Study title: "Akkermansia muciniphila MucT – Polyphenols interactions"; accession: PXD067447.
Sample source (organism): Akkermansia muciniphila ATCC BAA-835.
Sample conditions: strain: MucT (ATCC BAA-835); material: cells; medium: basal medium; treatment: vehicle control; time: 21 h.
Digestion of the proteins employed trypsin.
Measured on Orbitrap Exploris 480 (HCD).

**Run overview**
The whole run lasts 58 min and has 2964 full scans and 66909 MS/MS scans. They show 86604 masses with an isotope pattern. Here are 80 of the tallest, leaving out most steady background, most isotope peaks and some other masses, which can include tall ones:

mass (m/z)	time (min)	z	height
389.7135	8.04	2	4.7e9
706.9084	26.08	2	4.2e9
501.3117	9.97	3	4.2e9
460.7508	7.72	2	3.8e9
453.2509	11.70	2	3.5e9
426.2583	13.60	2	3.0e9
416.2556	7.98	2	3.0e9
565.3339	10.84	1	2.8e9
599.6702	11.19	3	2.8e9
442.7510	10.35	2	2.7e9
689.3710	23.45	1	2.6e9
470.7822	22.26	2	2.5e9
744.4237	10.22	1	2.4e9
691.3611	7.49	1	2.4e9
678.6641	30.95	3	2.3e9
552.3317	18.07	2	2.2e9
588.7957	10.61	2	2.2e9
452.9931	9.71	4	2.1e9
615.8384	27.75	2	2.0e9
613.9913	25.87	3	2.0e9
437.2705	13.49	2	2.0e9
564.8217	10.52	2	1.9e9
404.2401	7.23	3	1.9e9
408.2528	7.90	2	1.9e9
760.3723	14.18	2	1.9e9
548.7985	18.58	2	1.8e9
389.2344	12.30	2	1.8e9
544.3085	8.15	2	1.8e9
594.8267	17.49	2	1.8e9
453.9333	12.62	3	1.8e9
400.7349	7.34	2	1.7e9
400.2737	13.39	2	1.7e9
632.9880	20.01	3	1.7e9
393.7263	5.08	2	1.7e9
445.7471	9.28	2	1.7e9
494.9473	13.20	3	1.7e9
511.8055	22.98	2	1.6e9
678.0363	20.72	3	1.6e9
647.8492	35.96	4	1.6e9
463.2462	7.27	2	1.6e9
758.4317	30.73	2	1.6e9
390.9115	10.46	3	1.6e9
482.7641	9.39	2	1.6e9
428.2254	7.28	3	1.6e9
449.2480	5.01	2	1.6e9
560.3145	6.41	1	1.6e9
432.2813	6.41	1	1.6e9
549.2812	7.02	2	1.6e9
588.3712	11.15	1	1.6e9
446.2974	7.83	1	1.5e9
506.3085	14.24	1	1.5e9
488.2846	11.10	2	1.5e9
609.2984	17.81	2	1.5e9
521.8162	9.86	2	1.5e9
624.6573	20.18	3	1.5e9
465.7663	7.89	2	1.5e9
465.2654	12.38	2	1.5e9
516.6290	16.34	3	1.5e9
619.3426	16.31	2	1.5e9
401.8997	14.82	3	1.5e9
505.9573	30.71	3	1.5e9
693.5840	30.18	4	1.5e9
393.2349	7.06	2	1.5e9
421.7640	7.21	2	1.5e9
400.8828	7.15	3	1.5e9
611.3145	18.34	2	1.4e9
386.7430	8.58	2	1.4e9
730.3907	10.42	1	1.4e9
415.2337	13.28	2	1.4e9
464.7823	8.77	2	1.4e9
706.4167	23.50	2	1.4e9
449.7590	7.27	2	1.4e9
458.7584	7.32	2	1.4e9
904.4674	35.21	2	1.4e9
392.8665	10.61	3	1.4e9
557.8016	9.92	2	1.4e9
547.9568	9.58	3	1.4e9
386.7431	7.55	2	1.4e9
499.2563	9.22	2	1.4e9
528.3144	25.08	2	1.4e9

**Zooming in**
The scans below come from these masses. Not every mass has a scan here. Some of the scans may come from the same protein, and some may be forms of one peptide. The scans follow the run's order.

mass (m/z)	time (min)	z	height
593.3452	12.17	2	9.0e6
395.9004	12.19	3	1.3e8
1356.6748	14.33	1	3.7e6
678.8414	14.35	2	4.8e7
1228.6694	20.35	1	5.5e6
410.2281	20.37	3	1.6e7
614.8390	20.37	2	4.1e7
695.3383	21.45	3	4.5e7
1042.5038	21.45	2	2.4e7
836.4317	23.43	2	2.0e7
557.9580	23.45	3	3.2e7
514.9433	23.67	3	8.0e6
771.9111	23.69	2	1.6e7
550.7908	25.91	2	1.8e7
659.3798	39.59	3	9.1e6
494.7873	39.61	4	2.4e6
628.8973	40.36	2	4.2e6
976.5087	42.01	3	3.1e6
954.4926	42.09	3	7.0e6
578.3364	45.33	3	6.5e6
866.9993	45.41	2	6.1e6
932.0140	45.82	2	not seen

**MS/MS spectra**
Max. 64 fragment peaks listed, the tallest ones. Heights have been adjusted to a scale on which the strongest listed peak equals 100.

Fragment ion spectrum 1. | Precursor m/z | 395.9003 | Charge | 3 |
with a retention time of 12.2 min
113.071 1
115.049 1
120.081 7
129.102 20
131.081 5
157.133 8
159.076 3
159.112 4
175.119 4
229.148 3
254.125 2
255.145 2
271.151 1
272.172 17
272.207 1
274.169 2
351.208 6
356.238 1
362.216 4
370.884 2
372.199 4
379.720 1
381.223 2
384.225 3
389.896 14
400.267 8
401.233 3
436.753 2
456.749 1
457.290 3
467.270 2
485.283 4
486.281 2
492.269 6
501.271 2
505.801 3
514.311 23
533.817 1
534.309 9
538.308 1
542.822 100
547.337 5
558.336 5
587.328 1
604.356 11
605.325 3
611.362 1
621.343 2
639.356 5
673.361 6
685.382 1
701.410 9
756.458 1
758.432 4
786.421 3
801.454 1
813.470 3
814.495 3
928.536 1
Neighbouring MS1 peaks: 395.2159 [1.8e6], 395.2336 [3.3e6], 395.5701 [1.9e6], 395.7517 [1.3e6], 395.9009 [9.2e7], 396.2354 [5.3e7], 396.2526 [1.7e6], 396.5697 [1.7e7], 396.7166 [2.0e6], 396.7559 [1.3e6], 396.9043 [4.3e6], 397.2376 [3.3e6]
Rank 1: TGGRLPGFKPR
Confidence in the match: 99%
Ions assigned:
internal-GG 115.049
F immonium 120.081
a2 131.081
b2 159.076
y1 175.119
y2-NH3 255.145
internal-GGR 271.151
y2 272.172
y4 2+ 274.169
y6 2+ 351.208
y10 3+ 362.216
b4 372.199
p-H2O 3+ 389.896
y3 400.267
a5 457.290
b5-H2O 467.270
b5 485.283
y9-NH3 2+ 505.801
y9 2+ 514.311
y10-NH3 2+ 534.309
y10 2+ 542.822
y4 547.337
y5-NH3 587.328
y5 604.356
a7 611.362
b7-H2O 621.343
b7 639.356
y6 701.410
a8 758.432
b8 786.421
y7 814.495

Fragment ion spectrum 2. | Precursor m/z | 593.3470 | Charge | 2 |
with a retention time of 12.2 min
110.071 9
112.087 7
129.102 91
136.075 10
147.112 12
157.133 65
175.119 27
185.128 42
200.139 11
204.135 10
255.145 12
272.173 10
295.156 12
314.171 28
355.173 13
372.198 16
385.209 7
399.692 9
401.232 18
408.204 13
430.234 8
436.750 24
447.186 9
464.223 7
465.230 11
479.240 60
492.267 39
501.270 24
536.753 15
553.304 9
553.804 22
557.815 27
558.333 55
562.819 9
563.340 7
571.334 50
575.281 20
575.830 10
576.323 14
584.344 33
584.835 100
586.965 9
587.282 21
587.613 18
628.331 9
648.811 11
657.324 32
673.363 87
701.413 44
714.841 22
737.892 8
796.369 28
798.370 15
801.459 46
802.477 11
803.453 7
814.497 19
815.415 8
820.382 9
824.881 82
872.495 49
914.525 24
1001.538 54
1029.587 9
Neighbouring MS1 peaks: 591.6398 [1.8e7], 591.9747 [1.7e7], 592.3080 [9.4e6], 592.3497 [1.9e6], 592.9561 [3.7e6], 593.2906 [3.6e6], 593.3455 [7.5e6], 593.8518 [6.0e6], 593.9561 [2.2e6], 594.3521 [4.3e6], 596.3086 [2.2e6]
The same neutral mass as scan 1, in a different charge state and at about the same time. Shared peaks include scan 1's b4, y1, y2, y6 and y7.
Rank 1: TGGRLPGFKPR
Confidence in the match: 90%
Ions assigned:
R-NH3 immonium 112.087
y1 175.119
y2-NH3 255.145
y2 272.173
b4-NH3 355.173
b4 372.198
b8-NH3 2+ 385.209
p-H2O 2+ 584.344
p-NH3 2+ 584.835
y6 701.413
y7 814.497
b9 914.525
Another precursor seems to contribute: AIEAKDGAALRA/2 at m/z 593.33, with b2 185.128, b3 314.171, b6 628.331, y7 673.363, y8 801.459, y9 872.495, y10 1001.538

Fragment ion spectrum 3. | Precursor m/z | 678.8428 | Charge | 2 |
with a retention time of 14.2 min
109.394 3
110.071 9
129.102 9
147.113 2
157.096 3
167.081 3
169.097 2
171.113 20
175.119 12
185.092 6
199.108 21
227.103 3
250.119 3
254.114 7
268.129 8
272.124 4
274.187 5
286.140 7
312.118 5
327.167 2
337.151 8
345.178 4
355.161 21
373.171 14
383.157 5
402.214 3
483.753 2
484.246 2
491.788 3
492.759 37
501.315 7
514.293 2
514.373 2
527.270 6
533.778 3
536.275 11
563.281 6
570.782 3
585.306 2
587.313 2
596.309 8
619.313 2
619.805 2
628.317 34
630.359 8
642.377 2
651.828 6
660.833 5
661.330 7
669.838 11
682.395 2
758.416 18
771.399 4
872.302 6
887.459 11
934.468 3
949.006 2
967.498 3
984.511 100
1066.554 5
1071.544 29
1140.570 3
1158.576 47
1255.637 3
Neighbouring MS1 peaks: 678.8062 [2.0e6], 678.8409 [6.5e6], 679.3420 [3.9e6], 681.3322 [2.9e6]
Rank 1: TPSSPEQENIVR
Confidence in the match: 99%
Ions assigned:
internal-PS-CO 157.096
internal-PS-H2O 167.081
a2 171.113
y1 175.119
internal-PS 185.092
b2 199.108
internal-PE 227.103
internal-PSS-H2O 254.114
b3-H2O 268.129
internal-PSS 272.124
y2 274.187
b3 286.140
a4 345.178
b4-H2O 355.161
b4 373.171
y8-H2O 2+ 483.753
y8-NH3 2+ 484.246
y8 2+ 492.759
y4 501.315
y9-H2O 2+ 527.270
y9 2+ 536.275
y10-H2O 2+ 570.782
y11-H2O 2+ 619.313
y11-NH3 2+ 619.805
y11 2+ 628.317
y5 630.359
p-H2O 2+ 669.838
y6 758.416
y7 887.459
y8 984.511
y9 1071.544
y10-H2O 1140.570
y10 1158.576
y11 1255.637

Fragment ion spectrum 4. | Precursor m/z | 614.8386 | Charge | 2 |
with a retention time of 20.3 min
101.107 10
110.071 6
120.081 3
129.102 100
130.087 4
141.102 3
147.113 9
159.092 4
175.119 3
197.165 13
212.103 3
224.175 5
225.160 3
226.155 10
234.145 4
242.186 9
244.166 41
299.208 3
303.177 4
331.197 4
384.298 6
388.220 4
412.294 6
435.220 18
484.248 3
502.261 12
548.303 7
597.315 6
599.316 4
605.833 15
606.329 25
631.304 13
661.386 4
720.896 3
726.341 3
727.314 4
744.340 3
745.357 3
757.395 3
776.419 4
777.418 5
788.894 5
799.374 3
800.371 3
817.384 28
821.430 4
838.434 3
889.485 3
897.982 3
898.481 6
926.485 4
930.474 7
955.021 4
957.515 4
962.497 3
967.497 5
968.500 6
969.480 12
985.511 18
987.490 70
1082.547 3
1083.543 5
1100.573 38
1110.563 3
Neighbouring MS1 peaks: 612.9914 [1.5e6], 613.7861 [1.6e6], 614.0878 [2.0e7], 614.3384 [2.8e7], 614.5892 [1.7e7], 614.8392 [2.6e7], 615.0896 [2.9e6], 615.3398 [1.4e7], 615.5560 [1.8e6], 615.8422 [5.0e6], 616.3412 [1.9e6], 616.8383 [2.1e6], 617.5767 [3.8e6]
Rank 1: KLGLWENGSPK
Confidence in the match: 99%
Ions assigned:
a1 101.107
y1-H2O 129.102
y1-NH3 130.087
y1 147.113
W immonium 159.092
b2-H2O 224.175
b2-NH3 225.160
y2-H2O 226.155
b2 242.186
y2 244.166
b3 299.208
y3 331.197
a4 384.298
y4 388.220
b4 412.294
y5-H2O 484.248
y5 502.261
p-H2O 2+ 605.833
p-NH3 2+ 606.329
y6 631.304
y7-H2O 799.374
y7 817.384
b8 898.481
y8 930.474
a9 957.515
b9-H2O 967.497
b9-H2O iso1 968.500
y9-H2O 969.480
b9 985.511
y9 987.490
y10-NH3 1083.543
y10 1100.573

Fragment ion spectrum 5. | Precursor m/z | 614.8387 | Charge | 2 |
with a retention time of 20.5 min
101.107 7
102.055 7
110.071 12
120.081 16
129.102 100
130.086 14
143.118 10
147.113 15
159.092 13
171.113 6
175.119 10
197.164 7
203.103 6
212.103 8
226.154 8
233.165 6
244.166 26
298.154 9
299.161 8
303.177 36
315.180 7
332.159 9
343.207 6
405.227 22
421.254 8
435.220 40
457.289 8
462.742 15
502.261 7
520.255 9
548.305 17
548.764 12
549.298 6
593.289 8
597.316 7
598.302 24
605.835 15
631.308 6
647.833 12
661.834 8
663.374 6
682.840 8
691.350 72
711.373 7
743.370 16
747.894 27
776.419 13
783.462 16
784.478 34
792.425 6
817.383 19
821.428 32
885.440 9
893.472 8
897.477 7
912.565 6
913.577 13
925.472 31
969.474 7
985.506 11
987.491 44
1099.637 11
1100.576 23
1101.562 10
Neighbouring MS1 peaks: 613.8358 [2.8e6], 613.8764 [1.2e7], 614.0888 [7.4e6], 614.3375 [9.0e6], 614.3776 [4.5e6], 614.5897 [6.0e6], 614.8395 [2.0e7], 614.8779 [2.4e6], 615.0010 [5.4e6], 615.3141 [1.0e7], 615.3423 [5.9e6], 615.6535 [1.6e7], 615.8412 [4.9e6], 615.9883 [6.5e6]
Same precursor as scan 4 and at about the same time. Recurring here: scan 4's b9, y1, y2, y5, y6, y7, y9 and y10.
Rank 1: KLGLWENGSPK
Confidence in the match: 99%
Ions assigned:
a1 101.107
E immonium 102.055
y1-H2O 129.102
y1-NH3 130.086
y1 147.113
W immonium 159.092
y2-H2O 226.154
y2 244.166
y5 502.261
p-H2O 2+ 605.835
y6 631.308
y7 817.383
y9-H2O 969.474
b9 985.506
y9 987.491
y10 1100.576

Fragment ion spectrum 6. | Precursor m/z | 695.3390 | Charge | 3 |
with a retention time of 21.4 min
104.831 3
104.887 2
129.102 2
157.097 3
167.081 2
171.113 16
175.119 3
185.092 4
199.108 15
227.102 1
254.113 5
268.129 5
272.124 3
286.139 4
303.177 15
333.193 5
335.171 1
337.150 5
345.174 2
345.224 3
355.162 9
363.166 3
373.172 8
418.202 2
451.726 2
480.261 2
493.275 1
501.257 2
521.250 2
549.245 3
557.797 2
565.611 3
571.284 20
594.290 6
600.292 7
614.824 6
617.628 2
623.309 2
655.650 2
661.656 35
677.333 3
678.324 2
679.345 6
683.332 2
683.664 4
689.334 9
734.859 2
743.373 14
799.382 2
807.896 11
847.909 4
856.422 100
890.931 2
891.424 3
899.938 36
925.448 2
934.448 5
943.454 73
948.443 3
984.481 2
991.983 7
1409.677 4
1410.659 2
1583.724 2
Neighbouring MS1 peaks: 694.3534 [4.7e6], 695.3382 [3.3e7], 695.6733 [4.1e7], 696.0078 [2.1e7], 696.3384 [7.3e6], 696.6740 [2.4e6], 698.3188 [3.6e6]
Against scan 3, this peptide measures about 727.32 Da heavier. Recurring here: that scan's b2, b3, b4 and y1. Moved by the same mass, divided by the ion's charge: scan 3's y8 2+ to 856.422 (y15 2+ here), y9 2+ to 899.938 (y16 2+ here), y11 2+ to 991.983 (y18 2+ here).
Rank 1: TPSSPEQENIVRQAEDGAR
Confidence in the match: 99%
Ions assigned:
internal-PS-CO 157.097
internal-PS-H2O 167.081
a2 171.113
y1 175.119
internal-PS 185.092
b2 199.108
internal-PE 227.102
internal-PSS-H2O 254.113
b3-H2O 268.129
internal-PSS 272.124
b3 286.139
y3 303.177
a4 345.174
b4-H2O 355.162
b4 373.172
y4 418.202
y8 2+ 451.726
y9 2+ 501.257
y10 2+ 557.797
y16 3+ 600.292
y11 2+ 614.824
y18 3+ 661.656
y12 2+ 679.345
p-H2O 3+ 689.334
y13-NH3 2+ 734.859
y13 2+ 743.373
y14-NH3 2+ 799.382
y14 2+ 807.896
y15-NH3 2+ 847.909
y15 2+ 856.422
y16-H2O 2+ 890.931
b16 2+ 891.424
y16 2+ 899.938
y17-H2O 2+ 934.448
y17 2+ 943.454
y9-NH3 984.481
y18 2+ 991.983

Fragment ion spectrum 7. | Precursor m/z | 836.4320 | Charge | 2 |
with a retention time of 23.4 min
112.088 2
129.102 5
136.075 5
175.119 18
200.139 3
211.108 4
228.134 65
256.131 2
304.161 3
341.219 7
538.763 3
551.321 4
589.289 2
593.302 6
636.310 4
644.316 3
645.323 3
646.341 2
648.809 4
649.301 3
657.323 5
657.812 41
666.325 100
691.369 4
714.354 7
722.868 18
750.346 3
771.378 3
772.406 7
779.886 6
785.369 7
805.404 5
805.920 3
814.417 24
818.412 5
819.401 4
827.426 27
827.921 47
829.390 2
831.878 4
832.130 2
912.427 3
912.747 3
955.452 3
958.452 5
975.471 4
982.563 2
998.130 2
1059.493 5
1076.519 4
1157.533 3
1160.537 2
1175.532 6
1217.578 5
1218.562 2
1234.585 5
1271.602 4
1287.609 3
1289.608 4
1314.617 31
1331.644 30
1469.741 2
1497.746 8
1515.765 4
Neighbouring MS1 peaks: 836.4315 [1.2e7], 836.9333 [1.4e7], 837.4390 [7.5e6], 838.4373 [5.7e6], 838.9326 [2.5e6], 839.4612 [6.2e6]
Rank 1: LNIPGTTGGTNWRER
Confidence in the match: 99%
Ions assigned:
R-NH3 immonium 112.088
y1 175.119
a2 200.139
b2-NH3 211.108
b2 228.134
internal-PGT 256.131
y2 304.161
b3 341.219
y9 2+ 538.763
y10 2+ 589.289
y4 646.341
y12-H2O 2+ 657.323
y12-NH3 2+ 657.812
y12 2+ 666.325
y13-NH3 2+ 714.354
y13 2+ 722.868
y14-NH3 2+ 771.378
y14 2+ 779.886
p-H2O 2+ 827.426
p-NH3 2+ 827.921
y8-NH3 958.452
y8 975.471
y9-NH3 1059.493
y9 1076.519
y10-NH3 1160.537
y11 1234.585
y12-NH3 1314.617
y12 1331.644
a14 1469.741
b14 1497.746

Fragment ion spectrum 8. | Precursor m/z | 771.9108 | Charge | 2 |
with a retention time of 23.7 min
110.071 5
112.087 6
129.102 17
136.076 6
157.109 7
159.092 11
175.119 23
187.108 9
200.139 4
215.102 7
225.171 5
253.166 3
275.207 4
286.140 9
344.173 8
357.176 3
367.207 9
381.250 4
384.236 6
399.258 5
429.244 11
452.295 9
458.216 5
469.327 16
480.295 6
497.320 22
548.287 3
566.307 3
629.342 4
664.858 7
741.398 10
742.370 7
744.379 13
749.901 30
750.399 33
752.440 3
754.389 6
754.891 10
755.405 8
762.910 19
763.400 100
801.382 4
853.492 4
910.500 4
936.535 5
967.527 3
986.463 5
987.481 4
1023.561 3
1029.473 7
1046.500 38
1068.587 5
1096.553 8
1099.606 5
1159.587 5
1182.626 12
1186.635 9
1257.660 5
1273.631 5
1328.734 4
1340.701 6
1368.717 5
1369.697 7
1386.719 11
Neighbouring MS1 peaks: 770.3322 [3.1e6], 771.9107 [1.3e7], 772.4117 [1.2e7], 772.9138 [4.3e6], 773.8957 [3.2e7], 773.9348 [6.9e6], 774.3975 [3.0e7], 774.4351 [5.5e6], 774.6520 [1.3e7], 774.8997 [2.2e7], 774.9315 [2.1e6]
Rank 1: RLNIPGTTGGTNWR
Confidence in the match: 99%
Ions assigned:
R-NH3 immonium 112.087
y1-H2O 157.109
W immonium 159.092
y1 175.119
b2-NH3 253.166
y2-NH3 344.173
internal-PGTT 357.176
b3-NH3 367.207
b3 384.236
y3-NH3 458.216
a4 469.327
b4-NH3 480.295
b4 497.320
b7 752.440
p-H2O 2+ 762.910
p-NH3 2+ 763.400
b8 853.492
b9 910.500
b10 967.527
y10-NH3 1029.473
y10 1046.500
b11 1068.587
y11 1159.587
b12 1182.626
y12 1273.631
a13 1340.701
b13 1368.717
y13-NH3 1369.697
y13 1386.719

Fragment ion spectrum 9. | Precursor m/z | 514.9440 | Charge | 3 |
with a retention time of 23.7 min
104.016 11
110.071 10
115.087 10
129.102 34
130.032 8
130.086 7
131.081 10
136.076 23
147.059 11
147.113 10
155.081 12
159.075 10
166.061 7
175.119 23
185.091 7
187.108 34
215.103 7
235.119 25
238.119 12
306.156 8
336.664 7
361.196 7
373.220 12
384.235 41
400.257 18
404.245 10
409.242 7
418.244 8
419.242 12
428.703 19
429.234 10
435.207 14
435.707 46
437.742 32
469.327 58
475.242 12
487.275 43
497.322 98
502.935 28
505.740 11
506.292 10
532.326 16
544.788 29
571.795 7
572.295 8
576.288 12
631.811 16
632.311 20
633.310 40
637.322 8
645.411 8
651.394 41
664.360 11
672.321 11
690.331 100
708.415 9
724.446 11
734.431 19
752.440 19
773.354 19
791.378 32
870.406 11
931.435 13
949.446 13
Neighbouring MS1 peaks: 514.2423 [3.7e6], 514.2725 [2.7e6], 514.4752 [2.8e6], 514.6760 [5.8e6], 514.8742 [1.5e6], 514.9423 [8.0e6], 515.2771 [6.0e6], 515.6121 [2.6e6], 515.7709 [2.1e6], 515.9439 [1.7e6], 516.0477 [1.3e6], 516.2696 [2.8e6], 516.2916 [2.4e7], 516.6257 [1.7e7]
The same neutral mass as scan 8, at another charge and at about the same time. The peaks in common include that scan's b3, b4, b7 and y1.
Rank 1: RLNIPGTTGGTNWR
Confidence in the match: 99%
Ions assigned:
internal-GT-CO 131.081
internal-PG 155.081
internal-GT 159.075
y1 175.119
y6-H2O 2+ 336.664
y2 361.196
b3 384.235
b8-H2O 2+ 418.244
a4 469.327
y3 475.242
b4 497.322
y4 576.288
y5 633.310
y12 2+ 637.322
b6 651.394
y6-H2O 672.321
y6 690.331
a7 724.446
b7-H2O 734.431
b7 752.440
y7 791.378
y9-H2O 931.435
y9 949.446

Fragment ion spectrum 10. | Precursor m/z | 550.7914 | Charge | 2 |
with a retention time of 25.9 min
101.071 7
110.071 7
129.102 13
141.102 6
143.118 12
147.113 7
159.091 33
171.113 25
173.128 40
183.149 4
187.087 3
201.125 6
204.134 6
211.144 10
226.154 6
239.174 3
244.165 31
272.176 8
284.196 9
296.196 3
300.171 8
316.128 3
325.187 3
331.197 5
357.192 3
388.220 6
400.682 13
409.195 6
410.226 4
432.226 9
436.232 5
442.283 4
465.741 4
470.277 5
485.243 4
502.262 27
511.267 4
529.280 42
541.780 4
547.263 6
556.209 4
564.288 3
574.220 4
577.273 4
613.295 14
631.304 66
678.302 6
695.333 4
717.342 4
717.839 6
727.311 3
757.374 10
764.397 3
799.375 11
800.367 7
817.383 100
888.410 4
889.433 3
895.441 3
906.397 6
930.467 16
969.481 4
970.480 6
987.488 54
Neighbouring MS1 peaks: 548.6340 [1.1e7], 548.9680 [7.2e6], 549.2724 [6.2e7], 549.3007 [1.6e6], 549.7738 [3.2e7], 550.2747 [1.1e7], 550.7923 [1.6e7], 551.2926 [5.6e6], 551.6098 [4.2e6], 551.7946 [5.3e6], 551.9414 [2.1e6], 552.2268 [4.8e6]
Against scan 4, the neutral mass is about 128.09 Da lighter. Shared peaks include that scan's y2, y3, y4, y5, y6, y7, y8 and y9. Moved by the same mass: that scan's b3 to 171.113 (b2 here), b4 to 284.196 (b3 here).
Rank 1: LGLWENGSPK
Confidence in the match: 99%
Ions assigned:
y1-H2O 129.102
a2 143.118
y1 147.113
W immonium 159.091
b2 171.113
y2-H2O 226.154
y2 244.165
internal-LW-CO 272.176
b3 284.196
internal-LW 300.171
internal-WE 316.128
y3 331.197
internal-GLW 357.192
y4 388.220
y7-NH3 2+ 400.682
y7 2+ 409.195
a4 442.283
y8 2+ 465.741
b4 470.277
y5 502.262
p-H2O 2+ 541.780
y6-H2O 613.295
y6 631.304
y7-H2O 799.375
y7 817.383
y8 930.467
y9-H2O 969.481
y9 987.488
Another precursor seems to contribute: SLQGLHQMPMPPMGK/3 at m/z 551.28, with b2 201.125, y2 204.134, y4 432.226, y5 529.280, y7 757.374, y8 888.410, b8 895.441

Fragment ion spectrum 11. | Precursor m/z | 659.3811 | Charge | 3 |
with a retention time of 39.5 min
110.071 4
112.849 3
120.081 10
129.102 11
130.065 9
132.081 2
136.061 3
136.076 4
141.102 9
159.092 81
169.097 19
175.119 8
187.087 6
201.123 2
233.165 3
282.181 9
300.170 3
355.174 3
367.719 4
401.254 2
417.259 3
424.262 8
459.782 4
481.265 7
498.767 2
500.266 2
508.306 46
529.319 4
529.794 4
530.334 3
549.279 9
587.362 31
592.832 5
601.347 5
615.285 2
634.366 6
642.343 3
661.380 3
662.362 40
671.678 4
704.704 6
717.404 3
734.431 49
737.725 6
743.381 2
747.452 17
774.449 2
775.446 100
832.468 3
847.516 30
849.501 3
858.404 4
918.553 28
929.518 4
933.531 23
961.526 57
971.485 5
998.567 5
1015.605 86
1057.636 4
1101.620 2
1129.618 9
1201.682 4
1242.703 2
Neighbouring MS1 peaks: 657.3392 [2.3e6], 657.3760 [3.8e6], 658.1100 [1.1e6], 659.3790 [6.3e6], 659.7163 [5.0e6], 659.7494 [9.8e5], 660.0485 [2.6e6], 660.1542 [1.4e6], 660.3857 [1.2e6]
Rank 1: SRYAAILWPALFGINKR
Confidence in the match: 99%
Ions assigned:
F immonium 120.081
Y immonium 136.076
internal-PA-CO 141.102
W immonium 159.092
internal-PA 169.097
y1 175.119
internal-PAL 282.181
internal-LW 300.170
internal-WPA 355.174
y6 2+ 367.719
y3 417.259
y7 2+ 424.262
y8 2+ 459.782
b8 2+ 481.265
y9 2+ 508.306
b9 2+ 529.794
b5 549.279
y5 587.362
y10-NH3 2+ 592.832
y10 2+ 601.347
a6 634.366
b6 662.362
y6-NH3 717.404
y6 734.431
a7 747.452
b7 775.446
y7 847.516
y8 918.553
a8 933.531
b8 961.526
y9 1015.605
a10 1101.620
b10 1129.618
y10 1201.682
b11 1242.703

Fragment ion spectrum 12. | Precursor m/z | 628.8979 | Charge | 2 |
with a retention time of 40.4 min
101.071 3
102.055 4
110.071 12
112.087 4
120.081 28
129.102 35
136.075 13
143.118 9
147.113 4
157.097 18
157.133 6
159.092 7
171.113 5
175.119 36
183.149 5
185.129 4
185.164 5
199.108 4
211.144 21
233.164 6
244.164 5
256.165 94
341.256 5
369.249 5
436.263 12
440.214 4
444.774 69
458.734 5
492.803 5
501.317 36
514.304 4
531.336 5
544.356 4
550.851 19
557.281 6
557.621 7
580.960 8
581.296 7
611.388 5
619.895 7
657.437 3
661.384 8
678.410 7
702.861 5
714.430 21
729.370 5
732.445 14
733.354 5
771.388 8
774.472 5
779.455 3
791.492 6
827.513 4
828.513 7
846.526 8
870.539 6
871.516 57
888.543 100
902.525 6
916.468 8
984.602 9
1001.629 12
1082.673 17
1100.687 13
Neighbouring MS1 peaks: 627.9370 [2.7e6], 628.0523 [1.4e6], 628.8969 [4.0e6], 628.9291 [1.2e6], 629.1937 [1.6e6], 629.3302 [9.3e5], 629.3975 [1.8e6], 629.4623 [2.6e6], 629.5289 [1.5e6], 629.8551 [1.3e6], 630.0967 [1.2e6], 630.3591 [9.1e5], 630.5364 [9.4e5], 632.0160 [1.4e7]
Rank 1: GVVLPLFSLRR
Confidence in the match: 99%
Ions assigned:
R-NH3 immonium 112.087
F immonium 120.081
a2 129.102
b2 157.097
y1 175.119
internal-LP-CO 183.149
internal-LP 211.144
b3 256.165
a4 341.256
b4 369.249
y7-NH3 2+ 436.263
y7 2+ 444.774
y8-NH3 2+ 492.803
y8 2+ 501.317
y4 531.336
y9 2+ 550.851
p-H2O 2+ 619.895
y5-NH3 661.384
y5 678.410
internal-PLFSLR 714.430
y6 791.492
y7-H2O 870.539
y7-NH3 871.516
y7 888.543
y8-NH3 984.602
y8 1001.629
b10 1082.673
y9 1100.687

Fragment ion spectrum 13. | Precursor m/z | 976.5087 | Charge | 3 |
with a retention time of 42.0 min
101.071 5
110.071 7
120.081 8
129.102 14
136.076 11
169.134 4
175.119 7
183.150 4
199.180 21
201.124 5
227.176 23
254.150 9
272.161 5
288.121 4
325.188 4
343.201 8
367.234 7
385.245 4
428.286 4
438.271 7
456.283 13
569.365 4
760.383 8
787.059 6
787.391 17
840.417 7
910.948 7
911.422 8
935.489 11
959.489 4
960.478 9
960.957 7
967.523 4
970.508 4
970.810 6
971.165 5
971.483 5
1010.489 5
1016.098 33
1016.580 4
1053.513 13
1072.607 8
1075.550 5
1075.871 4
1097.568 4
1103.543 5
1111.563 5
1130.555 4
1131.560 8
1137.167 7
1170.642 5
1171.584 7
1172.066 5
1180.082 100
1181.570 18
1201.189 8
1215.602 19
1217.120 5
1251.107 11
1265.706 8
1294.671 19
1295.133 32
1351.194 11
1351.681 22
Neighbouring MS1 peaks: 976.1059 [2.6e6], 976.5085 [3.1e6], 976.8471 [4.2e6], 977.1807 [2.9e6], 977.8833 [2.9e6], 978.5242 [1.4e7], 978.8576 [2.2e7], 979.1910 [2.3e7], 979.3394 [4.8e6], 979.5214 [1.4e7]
Rank 1: LLLSAAPGVSVVGEDLGCVPDYVRPNMR
Confidence in the match: 90%
Ions assigned:
Y immonium 136.076
y1 175.119
a2 199.180
b2 227.176
internal-PGV 254.150
internal-LSA 272.161
internal-APGV 325.188
internal-LSAA 343.201
internal-LLSA 385.245
b6 569.365
y13 2+ 760.383
y7 935.489
p-H2O 3+ 970.508
y19 2+ 1053.513
y9-NH3 1130.555
y21 2+ 1131.560
y22-NH3 2+ 1171.584
y22 2+ 1180.082
y23 2+ 1215.602
y24 2+ 1251.107
y26 2+ 1351.194

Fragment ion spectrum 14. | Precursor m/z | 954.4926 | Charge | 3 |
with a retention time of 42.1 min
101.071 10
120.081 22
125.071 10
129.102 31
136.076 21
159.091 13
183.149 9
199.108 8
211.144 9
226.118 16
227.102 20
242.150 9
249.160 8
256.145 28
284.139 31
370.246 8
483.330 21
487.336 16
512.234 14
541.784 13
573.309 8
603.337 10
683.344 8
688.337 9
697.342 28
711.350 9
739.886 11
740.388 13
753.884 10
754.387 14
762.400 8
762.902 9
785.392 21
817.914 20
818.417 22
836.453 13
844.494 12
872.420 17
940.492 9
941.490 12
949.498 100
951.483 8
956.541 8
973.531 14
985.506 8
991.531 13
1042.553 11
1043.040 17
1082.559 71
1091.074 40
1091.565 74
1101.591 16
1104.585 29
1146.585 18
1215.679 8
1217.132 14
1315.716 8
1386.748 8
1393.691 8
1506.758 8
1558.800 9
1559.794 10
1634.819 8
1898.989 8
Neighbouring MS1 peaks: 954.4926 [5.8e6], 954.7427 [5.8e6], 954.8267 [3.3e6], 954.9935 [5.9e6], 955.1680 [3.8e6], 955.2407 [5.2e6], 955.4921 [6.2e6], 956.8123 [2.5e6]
Rank 1: IYSFPWKPTENGVFLPLSPDQAAQR
Confidence in the match: 90%
Ions assigned:
Q immonium 101.071
F immonium 120.081
Y immonium 136.076
W immonium 159.091
a2 249.160
y10 2+ 541.784
y5 573.309
y6 688.337
y7 785.392
y8 872.420
y9 985.506
y10 1082.559

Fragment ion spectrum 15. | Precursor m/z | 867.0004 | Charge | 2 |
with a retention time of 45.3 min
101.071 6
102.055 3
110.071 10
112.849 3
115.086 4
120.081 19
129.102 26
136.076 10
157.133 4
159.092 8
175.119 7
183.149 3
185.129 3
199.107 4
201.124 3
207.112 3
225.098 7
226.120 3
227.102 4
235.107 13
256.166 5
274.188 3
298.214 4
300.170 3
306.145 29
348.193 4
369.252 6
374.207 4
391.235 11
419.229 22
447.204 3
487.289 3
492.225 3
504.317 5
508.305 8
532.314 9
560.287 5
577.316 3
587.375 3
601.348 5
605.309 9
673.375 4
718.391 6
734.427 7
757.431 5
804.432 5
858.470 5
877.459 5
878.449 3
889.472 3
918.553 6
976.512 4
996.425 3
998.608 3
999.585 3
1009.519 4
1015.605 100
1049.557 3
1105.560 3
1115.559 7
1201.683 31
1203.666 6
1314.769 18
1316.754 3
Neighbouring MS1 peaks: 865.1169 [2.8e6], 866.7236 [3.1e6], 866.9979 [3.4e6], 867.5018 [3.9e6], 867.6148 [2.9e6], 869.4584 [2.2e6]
Against scan 11, the neutral mass is about 243.14 Da lighter. Recurring here: scan 11's y1, y6, y8, y9, y9 2+, y10 and y10 2+. Moved by the same mass: scan 11's b5 to 306.145 (b3 here), b6 to 419.229 (b4 here), b7 to 532.314 (b5 here), b8 to 718.391 (b6 here).
Rank 1: YAAILWPALFGINKR
Confidence in the match: 99%
Ions assigned:
F immonium 120.081
Y immonium 136.076
internal-AI-CO 157.133
W immonium 159.092
y1 175.119
internal-AI 185.129
a2 207.112
b2 235.107
internal-AAI 256.166
internal-AIL 298.214
internal-LW 300.170
b3 306.145
internal-AAIL 369.252
a4 391.235
b4 419.229
a5 504.317
y9 2+ 508.305
b5 532.314
y10 2+ 601.348
b6 718.391
y6 734.427
y8 918.553
y9 1015.605
y10 1201.683
b11 1203.666
y11 1314.769
b12 1316.754

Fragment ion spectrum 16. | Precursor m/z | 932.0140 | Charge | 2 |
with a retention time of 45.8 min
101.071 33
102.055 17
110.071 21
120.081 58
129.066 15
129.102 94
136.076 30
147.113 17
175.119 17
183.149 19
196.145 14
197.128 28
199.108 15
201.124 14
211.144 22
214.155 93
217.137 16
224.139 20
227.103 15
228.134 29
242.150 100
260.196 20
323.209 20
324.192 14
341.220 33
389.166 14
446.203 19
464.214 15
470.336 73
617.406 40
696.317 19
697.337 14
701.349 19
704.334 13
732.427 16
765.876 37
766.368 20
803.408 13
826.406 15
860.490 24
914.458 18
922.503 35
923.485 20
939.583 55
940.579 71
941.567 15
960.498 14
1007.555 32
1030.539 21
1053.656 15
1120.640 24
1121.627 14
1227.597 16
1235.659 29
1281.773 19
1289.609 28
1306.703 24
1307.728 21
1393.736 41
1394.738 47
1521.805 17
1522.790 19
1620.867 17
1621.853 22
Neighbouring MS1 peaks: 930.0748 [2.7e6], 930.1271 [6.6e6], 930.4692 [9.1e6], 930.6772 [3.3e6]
Rank 1: QIVQSADLFQDFPIIK as its M+1 isotope
Confidence in the match: 90%
Ions assigned:
a1 101.071
F immonium 120.081
y1-H2O 129.102
y1 147.113
internal-PI-CO 183.149
internal-PI 211.144
a2 214.155
b2-H2O 224.139
internal-VQ 228.134
b2 242.150
y2 260.196
b3-H2O 323.209
b3-NH3 324.192
b3 341.220
y4 470.336
y5 617.406
y6 732.427
y7 860.490
p-H2O 2+ 922.503
y8 1007.555
y9 1120.640
b11-H2O 1227.597
y10 1235.659
y11 1306.703
y12 1393.736
y12 iso1 1394.738
y13 1521.805
y14 1620.867

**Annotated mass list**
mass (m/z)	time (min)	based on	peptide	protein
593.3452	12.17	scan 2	TGGRLPGFKPR	4-alpha-glucanotransferase (B2ULZ7)
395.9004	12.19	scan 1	TGGRLPGFKPR	4-alpha-glucanotransferase (B2ULZ7)
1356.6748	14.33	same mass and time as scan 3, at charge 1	TPSSPEQENIVR	4-alpha-glucanotransferase (B2ULZ7)
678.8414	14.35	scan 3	TPSSPEQENIVR	4-alpha-glucanotransferase (B2ULZ7)
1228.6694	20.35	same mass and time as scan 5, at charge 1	KLGLWENGSPK	4-alpha-glucanotransferase (B2ULZ7)
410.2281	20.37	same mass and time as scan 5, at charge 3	KLGLWENGSPK	4-alpha-glucanotransferase (B2ULZ7)
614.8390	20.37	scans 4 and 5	KLGLWENGSPK	4-alpha-glucanotransferase (B2ULZ7)
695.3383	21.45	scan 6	TPSSPEQENIVRQAEDGAR	4-alpha-glucanotransferase (B2ULZ7)
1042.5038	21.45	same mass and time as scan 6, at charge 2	TPSSPEQENIVRQAEDGAR	4-alpha-glucanotransferase (B2ULZ7)
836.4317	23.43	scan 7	LNIPGTTGGTNWRER	4-alpha-glucanotransferase (B2ULZ7)
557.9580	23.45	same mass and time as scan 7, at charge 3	LNIPGTTGGTNWRER	4-alpha-glucanotransferase (B2ULZ7)
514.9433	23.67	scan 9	RLNIPGTTGGTNWR	4-alpha-glucanotransferase (B2ULZ7)
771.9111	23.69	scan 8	RLNIPGTTGGTNWR	4-alpha-glucanotransferase (B2ULZ7)
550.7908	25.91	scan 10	LGLWENGSPK	4-alpha-glucanotransferase (B2ULZ7)
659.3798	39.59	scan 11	SRYAAILWPALFGINKR	4-alpha-glucanotransferase (B2ULZ7)
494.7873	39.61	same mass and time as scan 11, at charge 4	SRYAAILWPALFGINKR	4-alpha-glucanotransferase (B2ULZ7)
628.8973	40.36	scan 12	GVVLPLFSLRR	4-alpha-glucanotransferase (B2ULZ7)
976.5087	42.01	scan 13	LLLSAAPGVSVVGEDLGCVPDYVRPNMR	4-alpha-glucanotransferase (B2ULZ7)
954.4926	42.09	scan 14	IYSFPWKPTENGVFLPLSPDQAAQR	4-alpha-glucanotransferase (B2ULZ7)
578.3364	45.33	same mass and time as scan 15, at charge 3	YAAILWPALFGINKR	4-alpha-glucanotransferase (B2ULZ7)
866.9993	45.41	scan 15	YAAILWPALFGINKR	4-alpha-glucanotransferase (B2ULZ7)
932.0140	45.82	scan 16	QIVQSADLFQDFPIIK as its M+1 isotope	-

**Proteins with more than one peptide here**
- Scans 1, 2, 3, 4, 5, 6, 7, 8, 9, 10, 11, 12, 13, 14 and 15: 12 peptides of 4-alpha-glucanotransferase (Amuc_1621, B2ULZ7). These scans cover residues 12-22, 316-351, 372-399, 457-486 and 523-554 of its 623 residues.